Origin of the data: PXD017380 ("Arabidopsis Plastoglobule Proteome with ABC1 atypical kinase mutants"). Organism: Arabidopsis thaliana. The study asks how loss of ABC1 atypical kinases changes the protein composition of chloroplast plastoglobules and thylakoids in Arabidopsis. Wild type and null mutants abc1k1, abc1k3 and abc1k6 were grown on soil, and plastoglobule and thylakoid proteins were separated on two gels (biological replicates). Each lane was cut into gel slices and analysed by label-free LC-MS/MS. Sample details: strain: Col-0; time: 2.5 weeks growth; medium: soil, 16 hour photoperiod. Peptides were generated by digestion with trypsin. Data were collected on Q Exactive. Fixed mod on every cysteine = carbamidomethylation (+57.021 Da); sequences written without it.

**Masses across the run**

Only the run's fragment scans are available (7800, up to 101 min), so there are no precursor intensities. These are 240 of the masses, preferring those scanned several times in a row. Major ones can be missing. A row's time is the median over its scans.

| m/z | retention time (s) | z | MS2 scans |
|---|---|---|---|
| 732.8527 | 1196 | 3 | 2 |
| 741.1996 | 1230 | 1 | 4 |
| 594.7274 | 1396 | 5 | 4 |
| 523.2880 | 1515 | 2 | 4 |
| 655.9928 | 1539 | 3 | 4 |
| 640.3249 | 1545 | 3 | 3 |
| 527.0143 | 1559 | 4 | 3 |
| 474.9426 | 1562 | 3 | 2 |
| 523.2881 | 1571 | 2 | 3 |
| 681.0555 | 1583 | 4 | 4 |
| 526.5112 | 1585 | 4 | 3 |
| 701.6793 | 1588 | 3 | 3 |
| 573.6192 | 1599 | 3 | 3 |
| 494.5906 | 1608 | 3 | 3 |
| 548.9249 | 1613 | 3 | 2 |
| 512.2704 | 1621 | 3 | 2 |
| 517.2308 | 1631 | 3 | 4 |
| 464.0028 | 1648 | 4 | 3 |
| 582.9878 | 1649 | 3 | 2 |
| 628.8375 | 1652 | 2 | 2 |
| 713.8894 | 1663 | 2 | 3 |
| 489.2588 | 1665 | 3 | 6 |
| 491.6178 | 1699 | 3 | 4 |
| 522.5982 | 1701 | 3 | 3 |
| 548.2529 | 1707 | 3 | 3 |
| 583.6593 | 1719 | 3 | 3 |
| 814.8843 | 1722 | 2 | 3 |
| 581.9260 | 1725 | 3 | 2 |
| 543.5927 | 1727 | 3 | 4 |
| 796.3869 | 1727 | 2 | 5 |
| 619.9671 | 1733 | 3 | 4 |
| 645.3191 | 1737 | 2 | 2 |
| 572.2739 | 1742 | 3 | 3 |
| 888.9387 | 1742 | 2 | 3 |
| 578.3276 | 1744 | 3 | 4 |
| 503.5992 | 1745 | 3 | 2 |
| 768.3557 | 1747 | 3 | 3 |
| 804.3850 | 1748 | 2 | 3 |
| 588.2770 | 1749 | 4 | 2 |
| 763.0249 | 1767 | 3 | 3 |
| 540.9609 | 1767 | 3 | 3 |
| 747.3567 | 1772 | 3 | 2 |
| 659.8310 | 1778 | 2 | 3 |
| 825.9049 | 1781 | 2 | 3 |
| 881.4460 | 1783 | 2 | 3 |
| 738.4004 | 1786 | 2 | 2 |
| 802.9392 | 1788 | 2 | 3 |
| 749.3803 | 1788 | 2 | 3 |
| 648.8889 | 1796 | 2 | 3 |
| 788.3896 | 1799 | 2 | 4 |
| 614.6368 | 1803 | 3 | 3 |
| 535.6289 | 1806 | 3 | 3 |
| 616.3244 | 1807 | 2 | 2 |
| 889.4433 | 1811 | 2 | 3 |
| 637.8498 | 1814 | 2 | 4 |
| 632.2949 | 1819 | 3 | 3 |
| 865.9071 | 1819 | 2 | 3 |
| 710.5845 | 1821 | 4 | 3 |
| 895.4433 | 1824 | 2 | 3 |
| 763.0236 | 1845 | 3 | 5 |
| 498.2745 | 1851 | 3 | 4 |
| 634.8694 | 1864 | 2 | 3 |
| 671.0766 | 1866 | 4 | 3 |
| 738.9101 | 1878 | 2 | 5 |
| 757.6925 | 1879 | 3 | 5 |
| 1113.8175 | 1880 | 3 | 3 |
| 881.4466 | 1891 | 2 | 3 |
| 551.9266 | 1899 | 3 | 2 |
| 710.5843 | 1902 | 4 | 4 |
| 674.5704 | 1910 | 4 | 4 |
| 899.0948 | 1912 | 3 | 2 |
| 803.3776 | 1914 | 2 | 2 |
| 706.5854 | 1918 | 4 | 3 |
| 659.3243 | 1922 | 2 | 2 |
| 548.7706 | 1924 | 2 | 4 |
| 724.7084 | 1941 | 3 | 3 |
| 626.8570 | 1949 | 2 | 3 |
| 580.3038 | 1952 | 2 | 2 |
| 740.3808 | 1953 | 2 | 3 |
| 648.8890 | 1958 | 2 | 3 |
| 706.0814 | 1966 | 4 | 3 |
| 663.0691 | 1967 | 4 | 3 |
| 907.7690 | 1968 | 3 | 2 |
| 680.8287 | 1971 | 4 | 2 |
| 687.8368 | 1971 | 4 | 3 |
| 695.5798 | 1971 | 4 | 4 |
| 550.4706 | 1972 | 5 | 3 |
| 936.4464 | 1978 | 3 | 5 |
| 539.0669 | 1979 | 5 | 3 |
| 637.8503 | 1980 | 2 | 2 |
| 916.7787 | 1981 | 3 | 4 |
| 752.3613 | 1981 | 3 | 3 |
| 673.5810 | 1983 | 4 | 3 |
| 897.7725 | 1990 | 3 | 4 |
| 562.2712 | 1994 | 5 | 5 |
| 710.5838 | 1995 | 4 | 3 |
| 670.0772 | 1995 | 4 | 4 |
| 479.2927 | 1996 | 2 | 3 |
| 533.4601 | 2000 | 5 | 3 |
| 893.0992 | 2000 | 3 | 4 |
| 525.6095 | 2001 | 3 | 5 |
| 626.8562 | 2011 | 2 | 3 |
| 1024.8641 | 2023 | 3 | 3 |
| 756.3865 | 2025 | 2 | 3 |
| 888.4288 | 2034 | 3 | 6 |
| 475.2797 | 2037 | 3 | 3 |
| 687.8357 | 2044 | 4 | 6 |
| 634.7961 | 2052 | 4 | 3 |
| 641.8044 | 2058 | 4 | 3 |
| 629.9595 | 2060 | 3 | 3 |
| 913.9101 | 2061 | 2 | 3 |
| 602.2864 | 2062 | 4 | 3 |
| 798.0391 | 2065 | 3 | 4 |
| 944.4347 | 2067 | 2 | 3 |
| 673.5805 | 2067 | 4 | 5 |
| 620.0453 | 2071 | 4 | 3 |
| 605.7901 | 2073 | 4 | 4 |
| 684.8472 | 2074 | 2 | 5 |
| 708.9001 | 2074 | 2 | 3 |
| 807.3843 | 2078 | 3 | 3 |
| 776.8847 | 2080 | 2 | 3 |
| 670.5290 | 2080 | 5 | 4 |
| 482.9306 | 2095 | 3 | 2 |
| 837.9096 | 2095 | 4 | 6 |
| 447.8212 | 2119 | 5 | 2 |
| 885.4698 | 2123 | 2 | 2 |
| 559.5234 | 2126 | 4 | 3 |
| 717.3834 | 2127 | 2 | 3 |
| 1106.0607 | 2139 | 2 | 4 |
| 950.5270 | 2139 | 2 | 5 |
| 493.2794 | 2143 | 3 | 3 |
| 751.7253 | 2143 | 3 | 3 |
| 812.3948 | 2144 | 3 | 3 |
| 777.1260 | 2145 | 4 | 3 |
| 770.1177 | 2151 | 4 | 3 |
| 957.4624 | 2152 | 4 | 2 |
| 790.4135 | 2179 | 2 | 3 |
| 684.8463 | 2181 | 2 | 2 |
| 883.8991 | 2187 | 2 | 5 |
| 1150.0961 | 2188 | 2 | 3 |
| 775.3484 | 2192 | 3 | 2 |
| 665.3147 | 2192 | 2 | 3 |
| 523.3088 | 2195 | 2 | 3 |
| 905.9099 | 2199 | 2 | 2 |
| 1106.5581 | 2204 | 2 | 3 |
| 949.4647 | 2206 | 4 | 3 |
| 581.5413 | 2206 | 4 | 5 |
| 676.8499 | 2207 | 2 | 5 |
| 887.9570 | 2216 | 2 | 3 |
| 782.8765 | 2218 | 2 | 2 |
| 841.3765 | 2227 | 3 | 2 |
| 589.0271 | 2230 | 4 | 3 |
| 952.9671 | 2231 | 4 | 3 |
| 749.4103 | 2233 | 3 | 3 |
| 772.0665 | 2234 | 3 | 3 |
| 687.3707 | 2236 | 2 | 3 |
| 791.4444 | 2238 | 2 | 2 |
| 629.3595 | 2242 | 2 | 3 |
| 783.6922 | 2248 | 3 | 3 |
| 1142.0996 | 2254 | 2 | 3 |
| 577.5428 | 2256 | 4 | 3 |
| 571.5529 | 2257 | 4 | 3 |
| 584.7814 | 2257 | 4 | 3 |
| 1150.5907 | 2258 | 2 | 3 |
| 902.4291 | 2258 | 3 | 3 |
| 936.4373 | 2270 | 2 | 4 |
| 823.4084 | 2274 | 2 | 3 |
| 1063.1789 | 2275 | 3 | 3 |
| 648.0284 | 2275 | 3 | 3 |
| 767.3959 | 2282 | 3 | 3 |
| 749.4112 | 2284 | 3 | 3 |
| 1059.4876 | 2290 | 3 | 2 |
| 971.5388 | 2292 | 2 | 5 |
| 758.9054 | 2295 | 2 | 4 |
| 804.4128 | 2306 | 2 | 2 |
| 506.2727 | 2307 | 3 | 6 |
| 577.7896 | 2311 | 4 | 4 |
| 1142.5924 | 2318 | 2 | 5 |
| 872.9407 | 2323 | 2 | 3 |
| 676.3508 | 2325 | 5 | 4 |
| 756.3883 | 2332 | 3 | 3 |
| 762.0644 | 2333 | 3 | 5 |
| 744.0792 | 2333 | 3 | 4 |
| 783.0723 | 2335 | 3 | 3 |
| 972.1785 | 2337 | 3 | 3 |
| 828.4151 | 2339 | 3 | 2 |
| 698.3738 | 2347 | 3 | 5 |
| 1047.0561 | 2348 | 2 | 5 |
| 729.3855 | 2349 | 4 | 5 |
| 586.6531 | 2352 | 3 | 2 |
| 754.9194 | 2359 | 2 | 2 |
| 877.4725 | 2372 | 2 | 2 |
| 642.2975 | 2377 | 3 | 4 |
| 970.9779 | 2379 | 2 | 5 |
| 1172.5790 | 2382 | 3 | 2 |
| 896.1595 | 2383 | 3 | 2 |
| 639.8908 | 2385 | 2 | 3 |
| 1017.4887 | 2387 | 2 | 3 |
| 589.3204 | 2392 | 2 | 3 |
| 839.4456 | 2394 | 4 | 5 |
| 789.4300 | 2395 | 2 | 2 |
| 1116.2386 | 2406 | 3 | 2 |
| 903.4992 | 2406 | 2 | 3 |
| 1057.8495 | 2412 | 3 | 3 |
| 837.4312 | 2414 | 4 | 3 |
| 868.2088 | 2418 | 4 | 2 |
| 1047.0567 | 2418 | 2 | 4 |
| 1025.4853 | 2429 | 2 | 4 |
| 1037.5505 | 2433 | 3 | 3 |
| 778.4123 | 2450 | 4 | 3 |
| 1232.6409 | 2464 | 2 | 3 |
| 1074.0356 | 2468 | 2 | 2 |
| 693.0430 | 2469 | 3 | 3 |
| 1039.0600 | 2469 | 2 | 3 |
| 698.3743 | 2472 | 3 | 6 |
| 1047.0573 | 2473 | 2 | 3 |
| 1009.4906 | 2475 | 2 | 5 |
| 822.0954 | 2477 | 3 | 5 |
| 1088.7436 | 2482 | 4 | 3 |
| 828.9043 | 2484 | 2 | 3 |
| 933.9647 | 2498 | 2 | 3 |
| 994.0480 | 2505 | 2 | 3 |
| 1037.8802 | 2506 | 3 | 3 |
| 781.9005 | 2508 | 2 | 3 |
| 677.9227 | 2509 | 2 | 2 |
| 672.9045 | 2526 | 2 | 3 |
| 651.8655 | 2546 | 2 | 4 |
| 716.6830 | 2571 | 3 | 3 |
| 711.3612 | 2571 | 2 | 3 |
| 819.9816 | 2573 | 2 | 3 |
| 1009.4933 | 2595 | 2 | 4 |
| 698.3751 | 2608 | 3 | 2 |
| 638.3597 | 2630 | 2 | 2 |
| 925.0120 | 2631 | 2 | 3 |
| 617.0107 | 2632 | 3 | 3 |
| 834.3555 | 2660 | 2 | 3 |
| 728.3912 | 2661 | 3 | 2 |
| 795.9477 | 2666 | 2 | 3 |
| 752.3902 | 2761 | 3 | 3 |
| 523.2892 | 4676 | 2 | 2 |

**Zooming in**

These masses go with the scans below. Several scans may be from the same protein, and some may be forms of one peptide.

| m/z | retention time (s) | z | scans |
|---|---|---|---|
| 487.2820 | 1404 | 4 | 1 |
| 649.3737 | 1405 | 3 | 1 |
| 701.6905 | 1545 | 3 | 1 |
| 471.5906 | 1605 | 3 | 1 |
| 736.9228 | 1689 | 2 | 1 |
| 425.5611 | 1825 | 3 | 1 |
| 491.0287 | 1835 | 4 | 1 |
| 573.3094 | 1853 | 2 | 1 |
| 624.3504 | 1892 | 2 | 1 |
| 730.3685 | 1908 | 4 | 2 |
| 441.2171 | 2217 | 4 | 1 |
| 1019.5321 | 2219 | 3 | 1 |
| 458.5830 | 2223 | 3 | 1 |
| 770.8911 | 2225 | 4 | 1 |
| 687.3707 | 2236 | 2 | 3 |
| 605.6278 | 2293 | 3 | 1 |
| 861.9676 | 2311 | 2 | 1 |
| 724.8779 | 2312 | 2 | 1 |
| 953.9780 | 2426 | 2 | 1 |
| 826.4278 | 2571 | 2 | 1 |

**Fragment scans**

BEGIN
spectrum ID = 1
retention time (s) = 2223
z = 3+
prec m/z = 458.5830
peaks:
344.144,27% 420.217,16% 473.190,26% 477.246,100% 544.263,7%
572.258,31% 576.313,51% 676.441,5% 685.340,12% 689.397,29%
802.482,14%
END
Suggested sequence: DIDEVILVGGSTR
Chance of being right: 99%
Ions assigned: 344.144 = b(3), 420.217 = y(4), 473.190 = b(4), 477.246 = y(5), 544.263 = a(5), 572.258 = b(5), 576.313 = y(6), 685.340 = b(6), 689.397 = y(7), 802.482 = y(8)

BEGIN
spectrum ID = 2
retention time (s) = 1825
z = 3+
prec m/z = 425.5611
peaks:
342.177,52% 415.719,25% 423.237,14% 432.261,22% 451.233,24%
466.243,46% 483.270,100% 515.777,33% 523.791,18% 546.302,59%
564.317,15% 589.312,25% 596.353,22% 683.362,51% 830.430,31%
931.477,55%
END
Suggested sequence: PFVTFHNSLGR
Chance of being right: 99%
Ions assigned: 415.719 = y(7)^2, 432.261 = y(4), 466.243 = y(8)^2, 515.777 = y(9)^2, 546.302 = y(5), 589.312 = y(10)^2, 683.362 = y(6), 830.430 = y(7), 931.477 = y(8)

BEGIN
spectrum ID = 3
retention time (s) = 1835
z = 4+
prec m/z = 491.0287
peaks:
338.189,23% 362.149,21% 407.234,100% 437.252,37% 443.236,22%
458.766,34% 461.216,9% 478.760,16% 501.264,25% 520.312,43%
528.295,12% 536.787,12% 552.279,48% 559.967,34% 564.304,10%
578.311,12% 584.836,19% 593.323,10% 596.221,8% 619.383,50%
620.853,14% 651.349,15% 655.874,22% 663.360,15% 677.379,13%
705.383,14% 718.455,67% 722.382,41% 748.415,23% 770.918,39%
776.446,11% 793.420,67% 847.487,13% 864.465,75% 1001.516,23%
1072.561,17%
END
Suggested sequence: IVAHNQLLAHAAAVDVYR
Chance of being right: 90%
Ions assigned: 437.252 = y(3), 501.264 = y(9)^2, 536.787 = y(10)^2, 552.279 = y(4), 559.967 = y(15)^3, 584.836 = b(11)^2, 593.323 = y(11)^2, 651.349 = y(5), 655.874 = b(13)^2, 663.360 = b(6), 705.383 = y(13)-NH3^2, 722.382 = y(6), 770.918 = y(14)^2, 776.446 = b(7), 793.420 = y(7), 864.465 = y(8), 1001.516 = y(9), 1072.561 = y(10)

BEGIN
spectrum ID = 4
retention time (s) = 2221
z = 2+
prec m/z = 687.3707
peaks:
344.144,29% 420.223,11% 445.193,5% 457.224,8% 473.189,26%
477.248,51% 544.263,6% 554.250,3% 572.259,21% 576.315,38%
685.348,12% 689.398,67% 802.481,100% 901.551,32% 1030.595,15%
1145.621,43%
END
The same neutral mass as scan 1, at another charge and at about the same time. Recurring here: scan 1's b(4), b(5), b(6), y(4), y(5), y(6), y(7) and y(8).
Suggested sequence: DIDEVILVGGSTR
Chance of being right: 99%
Ions assigned: 344.144 = b(3), 420.223 = y(4), 445.193 = a(4), 473.189 = b(4), 477.248 = y(5), 544.263 = a(5), 554.250 = b(5)-H2O, 572.259 = b(5), 576.315 = y(6), 685.348 = b(6), 689.398 = y(7), 802.481 = y(8), 901.551 = y(9), 1030.595 = y(10), 1145.621 = y(11)

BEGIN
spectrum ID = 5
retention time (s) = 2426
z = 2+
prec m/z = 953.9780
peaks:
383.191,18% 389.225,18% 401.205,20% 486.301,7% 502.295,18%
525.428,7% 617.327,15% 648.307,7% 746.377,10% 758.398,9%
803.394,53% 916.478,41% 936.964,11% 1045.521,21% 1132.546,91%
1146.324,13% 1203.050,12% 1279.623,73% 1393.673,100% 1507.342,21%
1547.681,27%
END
Suggested sequence: EITGINFSELGEDLGNAK
Chance of being right: 99%
Ions assigned: 383.191 = b(4)-H2O, 401.205 = b(4), 502.295 = y(5), 617.327 = y(6), 746.377 = y(7), 803.394 = y(8), 916.478 = y(9), 1045.521 = y(10), 1132.546 = y(11), 1279.623 = y(12), 1393.673 = y(13)

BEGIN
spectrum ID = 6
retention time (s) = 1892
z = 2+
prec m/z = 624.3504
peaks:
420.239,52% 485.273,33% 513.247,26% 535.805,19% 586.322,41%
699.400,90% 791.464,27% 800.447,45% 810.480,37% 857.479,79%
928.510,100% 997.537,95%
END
Suggested sequence: KQDITITGASTL
Chance of being right: 99%
Ions assigned: 420.239 = b(8)-H2O^2, 485.273 = b(4), 586.322 = b(5), 699.400 = b(6), 800.447 = b(7), 857.479 = b(8), 928.510 = b(9), 997.537 = b(10)-H2O

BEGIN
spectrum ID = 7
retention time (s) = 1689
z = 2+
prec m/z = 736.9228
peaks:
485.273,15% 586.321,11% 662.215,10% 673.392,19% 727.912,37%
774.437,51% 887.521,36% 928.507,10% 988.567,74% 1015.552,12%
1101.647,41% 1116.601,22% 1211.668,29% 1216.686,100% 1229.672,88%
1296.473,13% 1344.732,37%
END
Relative to scan 6, this peptide measures about 225.14 Da heavier. The peaks in common include scan 6's b(4), b(5) and b(9).
Suggested sequence: KQDITITGASTLPK
Chance of being right: 99%
Ions assigned: 485.273 = b(4), 586.321 = b(5), 673.392 = y(7), 727.912 = parent-H2O^2, 774.437 = y(8), 887.521 = y(9), 928.507 = b(9), 988.567 = y(10), 1015.552 = b(10), 1101.647 = y(11), 1116.601 = b(11), 1211.668 = b(12)-H2O, 1216.686 = y(12), 1229.672 = b(12), 1344.732 = y(13)

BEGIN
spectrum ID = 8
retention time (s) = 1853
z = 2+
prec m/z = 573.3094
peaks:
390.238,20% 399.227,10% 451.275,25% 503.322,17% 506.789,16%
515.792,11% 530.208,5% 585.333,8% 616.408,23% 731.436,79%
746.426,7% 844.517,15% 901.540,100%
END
Suggested sequence: DEGIDLLKDK
Chance of being right: 99%
Ions assigned: 390.238 = y(3), 399.227 = int. GIDL, 451.275 = y(8)^2, 503.322 = y(4), 506.789 = y(9)-H2O^2, 515.792 = y(9)^2, 530.208 = b(5), 616.408 = y(5), 731.436 = y(6), 844.517 = y(7), 901.540 = y(8)

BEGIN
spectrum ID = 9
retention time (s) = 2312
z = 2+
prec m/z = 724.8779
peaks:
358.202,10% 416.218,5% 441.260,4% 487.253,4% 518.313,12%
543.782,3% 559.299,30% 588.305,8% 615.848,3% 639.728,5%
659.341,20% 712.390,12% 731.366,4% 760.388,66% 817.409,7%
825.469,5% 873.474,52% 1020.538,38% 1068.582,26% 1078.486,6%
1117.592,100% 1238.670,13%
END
Suggested sequence: MSLPFITATADGPK
Chance of being right: 99%
Ions assigned: 416.218 = y(4), 487.253 = y(5), 559.299 = y(11)^2, 588.305 = y(6), 615.848 = y(12)^2, 659.341 = y(7), 760.388 = y(8), 873.474 = y(9), 1020.538 = y(10), 1117.592 = y(11)

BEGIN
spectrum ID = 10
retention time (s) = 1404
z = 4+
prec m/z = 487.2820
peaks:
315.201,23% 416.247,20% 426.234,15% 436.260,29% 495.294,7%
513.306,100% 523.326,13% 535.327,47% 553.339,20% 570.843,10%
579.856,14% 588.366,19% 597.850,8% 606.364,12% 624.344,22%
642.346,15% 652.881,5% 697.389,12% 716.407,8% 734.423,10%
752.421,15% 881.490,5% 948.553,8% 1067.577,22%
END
Suggested sequence: EVKPVPTKPVTQEPTAPK
Chance of being right: 90%
Ions assigned: 315.201 = y(3), 416.247 = y(4), 426.234 = int. PVTQ, 436.260 = b(4)-H2O, 495.294 = y(5)-H2O, 513.306 = y(5), 523.326 = int. PVPTK, 535.327 = b(5)-H2O, 553.339 = b(5), 579.856 = b(11)-H2O^2, 606.364 = y(17)^3, 624.344 = y(6)-H2O, 642.346 = y(6), 652.881 = b(12)^2, 697.389 = y(13)^2, 1067.577 = y(10)

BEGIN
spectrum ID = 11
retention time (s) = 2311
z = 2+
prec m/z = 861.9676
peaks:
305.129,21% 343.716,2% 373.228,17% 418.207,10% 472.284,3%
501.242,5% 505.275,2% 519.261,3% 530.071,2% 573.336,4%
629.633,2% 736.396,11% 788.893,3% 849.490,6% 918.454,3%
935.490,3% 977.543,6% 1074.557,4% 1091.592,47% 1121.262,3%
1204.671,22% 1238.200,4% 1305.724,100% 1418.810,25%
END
Suggested sequence: NW(kyn)ITINQLYTVPTR
Chance of being right: 90%
Ions assigned: 305.129 = b(2), 418.207 = b(3), 472.284 = y(4), 501.242 = b(4)-H2O, 519.261 = b(4), 573.336 = y(5), 736.396 = y(6), 849.490 = y(7), 977.543 = y(8), 1074.557 = y(9)-NH3, 1091.592 = y(9), 1204.671 = y(10), 1305.724 = y(11), 1418.810 = y(12)

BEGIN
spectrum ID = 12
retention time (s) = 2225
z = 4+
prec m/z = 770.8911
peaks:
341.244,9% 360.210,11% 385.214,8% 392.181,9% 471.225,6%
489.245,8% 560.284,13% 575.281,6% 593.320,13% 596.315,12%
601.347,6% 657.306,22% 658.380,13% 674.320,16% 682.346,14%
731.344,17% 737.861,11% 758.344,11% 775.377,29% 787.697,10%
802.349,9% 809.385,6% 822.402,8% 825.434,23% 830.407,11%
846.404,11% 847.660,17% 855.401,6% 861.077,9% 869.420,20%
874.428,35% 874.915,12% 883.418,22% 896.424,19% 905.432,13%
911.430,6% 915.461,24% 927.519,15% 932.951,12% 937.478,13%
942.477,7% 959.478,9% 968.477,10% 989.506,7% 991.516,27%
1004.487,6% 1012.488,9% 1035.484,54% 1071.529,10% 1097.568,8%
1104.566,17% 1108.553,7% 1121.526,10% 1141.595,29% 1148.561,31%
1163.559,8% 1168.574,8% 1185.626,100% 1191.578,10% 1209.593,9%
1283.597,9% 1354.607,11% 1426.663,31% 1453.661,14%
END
Suggested sequence: VVGIDLGTTNSAVAAMEGGKPTIVTNAEGQR, carrying an aluminium ion in place of three protons (+23.958 Da) at an undetermined site
Chance of being right: 40%
Ions assigned: 471.225 = y(4)-H2O, 489.245 = y(4), 560.284 = y(5), 593.320 = y(11)^2, 657.306 = y(6)-NH3, 674.320 = y(6), 758.344 = y(7)-NH3, 775.377 = y(7), 874.428 = y(8), 883.418 = y(17)-NH3^2, 942.477 = y(28)^3, 968.477 = y(19)-NH3^2, 1012.488 = y(20)^2, 1071.529 = y(10)-NH3, 1163.559 = y(23)^2, 1168.574 = y(11)-NH3, 1185.626 = y(11)

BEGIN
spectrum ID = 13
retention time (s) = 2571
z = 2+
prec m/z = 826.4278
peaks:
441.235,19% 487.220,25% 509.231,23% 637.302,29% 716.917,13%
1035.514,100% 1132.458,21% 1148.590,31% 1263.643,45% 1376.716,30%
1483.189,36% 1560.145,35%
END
Suggested sequence: QFIDIGDILGASGSMK
Chance of being right: 90%
Ions assigned: 487.220 = b(4)-NH3, 509.231 = y(5), 637.302 = y(7), 1035.514 = y(11), 1148.590 = y(12), 1263.643 = y(13), 1376.716 = y(14)

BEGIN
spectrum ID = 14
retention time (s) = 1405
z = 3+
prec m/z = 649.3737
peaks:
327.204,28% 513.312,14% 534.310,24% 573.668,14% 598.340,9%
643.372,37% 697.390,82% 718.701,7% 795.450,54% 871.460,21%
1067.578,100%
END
Suggested sequence: EVKPVPTKPVTQEPTAPK
Chance of being right: 90%
Ions assigned: 327.204 = int. PTK, 598.340 = y(11)^2, 643.372 = parent-H2O^3, 697.390 = y(13)^2, 795.450 = y(15)^2, 871.460 = y(8), 1067.578 = y(10)

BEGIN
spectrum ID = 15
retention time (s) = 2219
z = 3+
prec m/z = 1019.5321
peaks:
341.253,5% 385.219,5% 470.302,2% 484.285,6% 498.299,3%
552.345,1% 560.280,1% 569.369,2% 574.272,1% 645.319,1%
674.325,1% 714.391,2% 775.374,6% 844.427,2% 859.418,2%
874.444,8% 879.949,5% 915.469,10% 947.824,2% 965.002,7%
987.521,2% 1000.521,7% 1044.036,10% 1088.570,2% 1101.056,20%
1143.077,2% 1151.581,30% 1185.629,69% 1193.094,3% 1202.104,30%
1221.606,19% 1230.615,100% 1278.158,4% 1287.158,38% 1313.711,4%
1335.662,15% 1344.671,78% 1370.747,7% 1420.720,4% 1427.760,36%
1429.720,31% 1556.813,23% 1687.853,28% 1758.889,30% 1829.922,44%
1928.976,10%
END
Suggested sequence: VVGIDLGTTNSAVAAMEGGKPTIVTNAEGQR
Chance of being right: 99%
Ions assigned: 484.285 = b(5), 560.280 = y(5), 674.325 = y(6), 714.391 = y(14)^2, 775.374 = y(7), 844.427 = y(16)^2, 874.444 = y(8), 879.949 = y(17)^2, 915.469 = y(18)^2, 965.002 = y(19)^2, 987.521 = y(9), 1000.521 = y(20)^2, 1044.036 = y(21)^2, 1088.570 = y(10), 1101.056 = y(22)^2, 1143.077 = y(23)-NH3^2, 1151.581 = y(23)^2, 1185.629 = y(11), 1193.094 = y(24)-H2O^2, 1202.104 = y(24)^2, 1221.606 = y(25)-H2O^2, 1230.615 = y(25)^2, 1278.158 = y(26)-H2O^2, 1287.158 = y(26)^2, 1313.711 = y(12), 1335.662 = y(27)-H2O^2, 1344.671 = y(27)^2, 1370.747 = y(13), 1420.720 = y(29)-H2O^2, 1427.760 = y(14), 1429.720 = y(29)^2, 1556.813 = y(15), 1687.853 = y(16), 1758.889 = y(17), 1829.922 = y(18), 1928.976 = y(19)

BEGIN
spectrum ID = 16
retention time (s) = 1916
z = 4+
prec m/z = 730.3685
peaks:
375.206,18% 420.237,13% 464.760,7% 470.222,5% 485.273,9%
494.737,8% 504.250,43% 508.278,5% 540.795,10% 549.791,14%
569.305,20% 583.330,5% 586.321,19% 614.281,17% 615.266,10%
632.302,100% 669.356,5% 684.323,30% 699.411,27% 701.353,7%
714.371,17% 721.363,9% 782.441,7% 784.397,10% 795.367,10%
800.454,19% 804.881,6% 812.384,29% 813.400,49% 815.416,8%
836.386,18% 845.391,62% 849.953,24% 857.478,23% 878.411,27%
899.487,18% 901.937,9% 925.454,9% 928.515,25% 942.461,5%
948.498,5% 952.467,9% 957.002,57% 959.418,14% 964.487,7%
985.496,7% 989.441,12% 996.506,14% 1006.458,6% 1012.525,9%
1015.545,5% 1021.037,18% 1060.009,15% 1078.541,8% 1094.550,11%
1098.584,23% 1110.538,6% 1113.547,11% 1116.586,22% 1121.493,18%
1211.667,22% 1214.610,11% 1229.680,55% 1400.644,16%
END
Against scan 7, this peptide measures about 1445.61 Da heavier. Recurring here: that scan's b(4), b(5), b(9), b(10), b(11) and b(12).
Suggested sequence: KQDITITGASTLPKDEVDQM(ox)VQEAER
Chance of being right: 99%
Ions assigned: 375.206 = y(3), 420.237 = b(8)-H2O^2, 464.760 = b(9)^2, 485.273 = b(4), 494.737 = y(8)-H2O^2, 504.250 = y(4), 508.278 = b(10)^2, 549.791 = b(11)-H2O^2, 586.321 = b(5), 632.302 = y(5), 684.323 = int. PKDEVD, 699.411 = b(6), 714.371 = parent-CH4SO^4, 782.441 = b(7)-H2O, 800.454 = b(7), 813.400 = y(14)-CH4SO^2, 836.386 = y(14)-H2O^2, 845.391 = y(14)^2, 849.953 = b(16)^2, 857.478 = b(8), 878.411 = y(7), 899.487 = b(17)^2, 901.937 = y(15)^2, 928.515 = b(9), 948.498 = b(18)-NH3^2, 952.467 = y(16)^2, 957.002 = b(18)^2, 989.441 = y(8)-NH3, 1006.458 = y(8), 1012.525 = b(19)-NH3^2, 1015.545 = b(10), 1021.037 = b(19)^2, 1060.009 = y(19)^2, 1094.550 = b(20)^2, 1098.584 = b(11)-H2O, 1110.538 = y(20)^2, 1116.586 = b(11), 1121.493 = y(9), 1211.667 = b(12)-H2O, 1229.680 = b(12), 1400.644 = y(12)-CH4SO

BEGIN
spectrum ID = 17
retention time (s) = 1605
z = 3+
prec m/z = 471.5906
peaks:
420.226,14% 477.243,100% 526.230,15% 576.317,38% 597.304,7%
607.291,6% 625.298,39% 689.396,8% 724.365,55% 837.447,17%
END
Suggested sequence: SSVHDVVLVGGSTR
Chance of being right: 90%
Ions assigned: 420.226 = y(4), 477.243 = y(5), 526.230 = b(5), 576.317 = y(6), 597.304 = a(6), 607.291 = b(6)-H2O, 625.298 = b(6), 689.396 = y(7), 724.365 = b(7), 837.447 = b(8)

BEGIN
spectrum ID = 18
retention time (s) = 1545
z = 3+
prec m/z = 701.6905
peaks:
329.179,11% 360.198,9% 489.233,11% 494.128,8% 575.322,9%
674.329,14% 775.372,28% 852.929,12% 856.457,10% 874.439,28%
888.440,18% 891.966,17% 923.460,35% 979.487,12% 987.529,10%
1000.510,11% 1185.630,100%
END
Against scan 15, this peptide measures about 953.52 Da lighter. Recurring here: scan 15's y(6), y(7), y(8), y(9) and y(11).
Suggested sequence: SAVAAM(ox)EGGKPTIVTNAEGQR
Chance of being right: 90%
Ions assigned: 329.179 = b(4), 360.198 = y(3), 489.233 = y(4), 674.329 = y(6), 775.372 = y(7), 874.439 = y(8), 923.460 = y(18)^2, 987.529 = y(9), 1185.630 = y(11)

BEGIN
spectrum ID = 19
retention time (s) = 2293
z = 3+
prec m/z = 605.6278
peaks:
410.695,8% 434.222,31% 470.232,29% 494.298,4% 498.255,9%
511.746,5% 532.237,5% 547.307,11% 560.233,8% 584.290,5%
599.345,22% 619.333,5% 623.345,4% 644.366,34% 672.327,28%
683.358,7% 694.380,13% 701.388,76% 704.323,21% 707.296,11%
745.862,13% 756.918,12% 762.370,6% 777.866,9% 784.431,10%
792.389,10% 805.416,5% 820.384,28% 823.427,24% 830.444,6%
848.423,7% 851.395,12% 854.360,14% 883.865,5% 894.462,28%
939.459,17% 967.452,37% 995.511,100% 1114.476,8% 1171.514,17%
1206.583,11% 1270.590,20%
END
Suggested sequence: IFFHGW(diox)FM(ox)GPLTEGK
Chance of being right: 90%
Ions assigned: 410.695 = b(6)^2, 434.222 = y(4), 498.255 = y(9)^2, 547.307 = y(5), 584.290 = b(5)-H2O, 644.366 = y(6), 672.327 = y(12)-CH4SO^2, 701.388 = y(7), 704.323 = y(12)^2, 745.862 = y(13)-CH4SO^2, 777.866 = y(13)^2, 792.389 = a(6), 820.384 = b(6), 848.423 = y(8), 851.395 = y(14)^2, 939.459 = a(7), 967.452 = b(7), 995.511 = y(9), 1114.476 = b(8), 1171.514 = b(9), 1206.583 = y(11)-CH4SO, 1270.590 = y(11)

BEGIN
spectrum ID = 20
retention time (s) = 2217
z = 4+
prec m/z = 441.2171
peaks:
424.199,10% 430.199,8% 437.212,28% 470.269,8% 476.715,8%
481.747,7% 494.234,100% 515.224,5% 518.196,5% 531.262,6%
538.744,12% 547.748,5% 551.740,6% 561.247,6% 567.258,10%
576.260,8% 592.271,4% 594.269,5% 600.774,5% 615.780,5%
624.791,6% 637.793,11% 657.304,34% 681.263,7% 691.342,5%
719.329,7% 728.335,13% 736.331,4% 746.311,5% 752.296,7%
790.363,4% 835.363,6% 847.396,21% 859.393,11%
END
Suggested sequence: IINEPTAASLAYGFDR, carrying an aluminium ion in place of three protons (+23.958 Da) at an undetermined site
Chance of being right: 40%
Ions assigned: 424.199 = y(7)-H2O^2, 470.269 = b(4), 476.715 = y(8)^2, 518.196 = y(4), 538.744 = y(10)-H2O^2, 547.748 = y(10)^2, 637.793 = y(12)-H2O^2, 681.263 = y(5), 752.296 = y(6)

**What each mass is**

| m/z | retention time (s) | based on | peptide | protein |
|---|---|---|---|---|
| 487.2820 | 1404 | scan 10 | EVKPVPTKPVTQEPTAPK | TIC62 |
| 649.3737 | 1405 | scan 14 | EVKPVPTKPVTQEPTAPK | TIC62 |
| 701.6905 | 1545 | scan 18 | SAVAAM(ox)EGGKPTIVTNAEGQR | HSP70-6 (or a close relative) |
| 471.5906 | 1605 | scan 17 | SSVHDVVLVGGSTR | HSP70-4 (or a close relative) |
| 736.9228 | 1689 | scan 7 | KQDITITGASTLPK | HSP70-6 (or a close relative) |
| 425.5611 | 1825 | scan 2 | PFVTFHNSLGR | OVA5 |
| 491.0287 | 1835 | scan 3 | IVAHNQLLAHAAAVDVYR | TGG1 |
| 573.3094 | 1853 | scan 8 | DEGIDLLKDK | HSP70-6 (or a close relative) |
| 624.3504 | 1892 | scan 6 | KQDITITGASTL | HSP70-6 (or a close relative) |
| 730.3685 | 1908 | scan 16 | KQDITITGASTLPKDEVDQM(ox)VQEAER | HSP70-6 |
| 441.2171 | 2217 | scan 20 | IINEPTAASLAYGFDR with an aluminium ion in place of three protons (+23.958 Da) (unlocalised) (only a guess) | HSP70-6, if the peptide is right |
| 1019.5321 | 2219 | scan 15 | VVGIDLGTTNSAVAAMEGGKPTIVTNAEGQR | HSP70-6 (or a close relative) |
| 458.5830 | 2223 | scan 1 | DIDEVILVGGSTR | HSP70-6 (or a close relative) |
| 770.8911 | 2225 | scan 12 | VVGIDLGTTNSAVAAMEGGKPTIVTNAEGQR with an aluminium ion in place of three protons (+23.958 Da); the site is not settled (only a guess) | HSP70-6 (or a close relative), if the peptide is right |
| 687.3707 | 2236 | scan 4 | DIDEVILVGGSTR | HSP70-6 (or a close relative) |
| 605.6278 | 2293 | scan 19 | IFFHGW(diox)FM(ox)GPLTEGK | TGG1 |
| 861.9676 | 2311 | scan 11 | NW(kyn)ITINQLYTVPTR | TGG1 |
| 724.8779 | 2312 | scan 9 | MSLPFITATADGPK | HSP70-6 (or a close relative) |
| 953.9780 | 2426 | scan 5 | EITGINFSELGEDLGNAK | OVA5 |
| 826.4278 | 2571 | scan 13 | QFIDIGDILGASGSMK | OVA5 |

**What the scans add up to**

- Scans 1, 4, 6, 7, 8, 9, 15, 16 and 18: 8 peptides of Heat shock 70 kDa protein 6, chloroplastic (HSP70-6, Q9STW6). These scans cover residues 80-110, 318-327, 352-365, 404-416 and 567-592 of its 718 residues. 7 of the peptides could also come from a close relative. Scans 12 and 20 may belong here too.
- Scans 2, 5 and 13: 3 peptides of Lysine--tRNA ligase, chloroplastic/mitochondrial (OVA5, Q9LJE2). These scans cover residues 182-197, 290-300 and 403-420 of its 602 residues.
- Scans 3, 11 and 19: 3 peptides of Myrosinase 1 (TGG1, P37702). These scans cover residues 199-212, 243-260 and 298-312 of its 541 residues.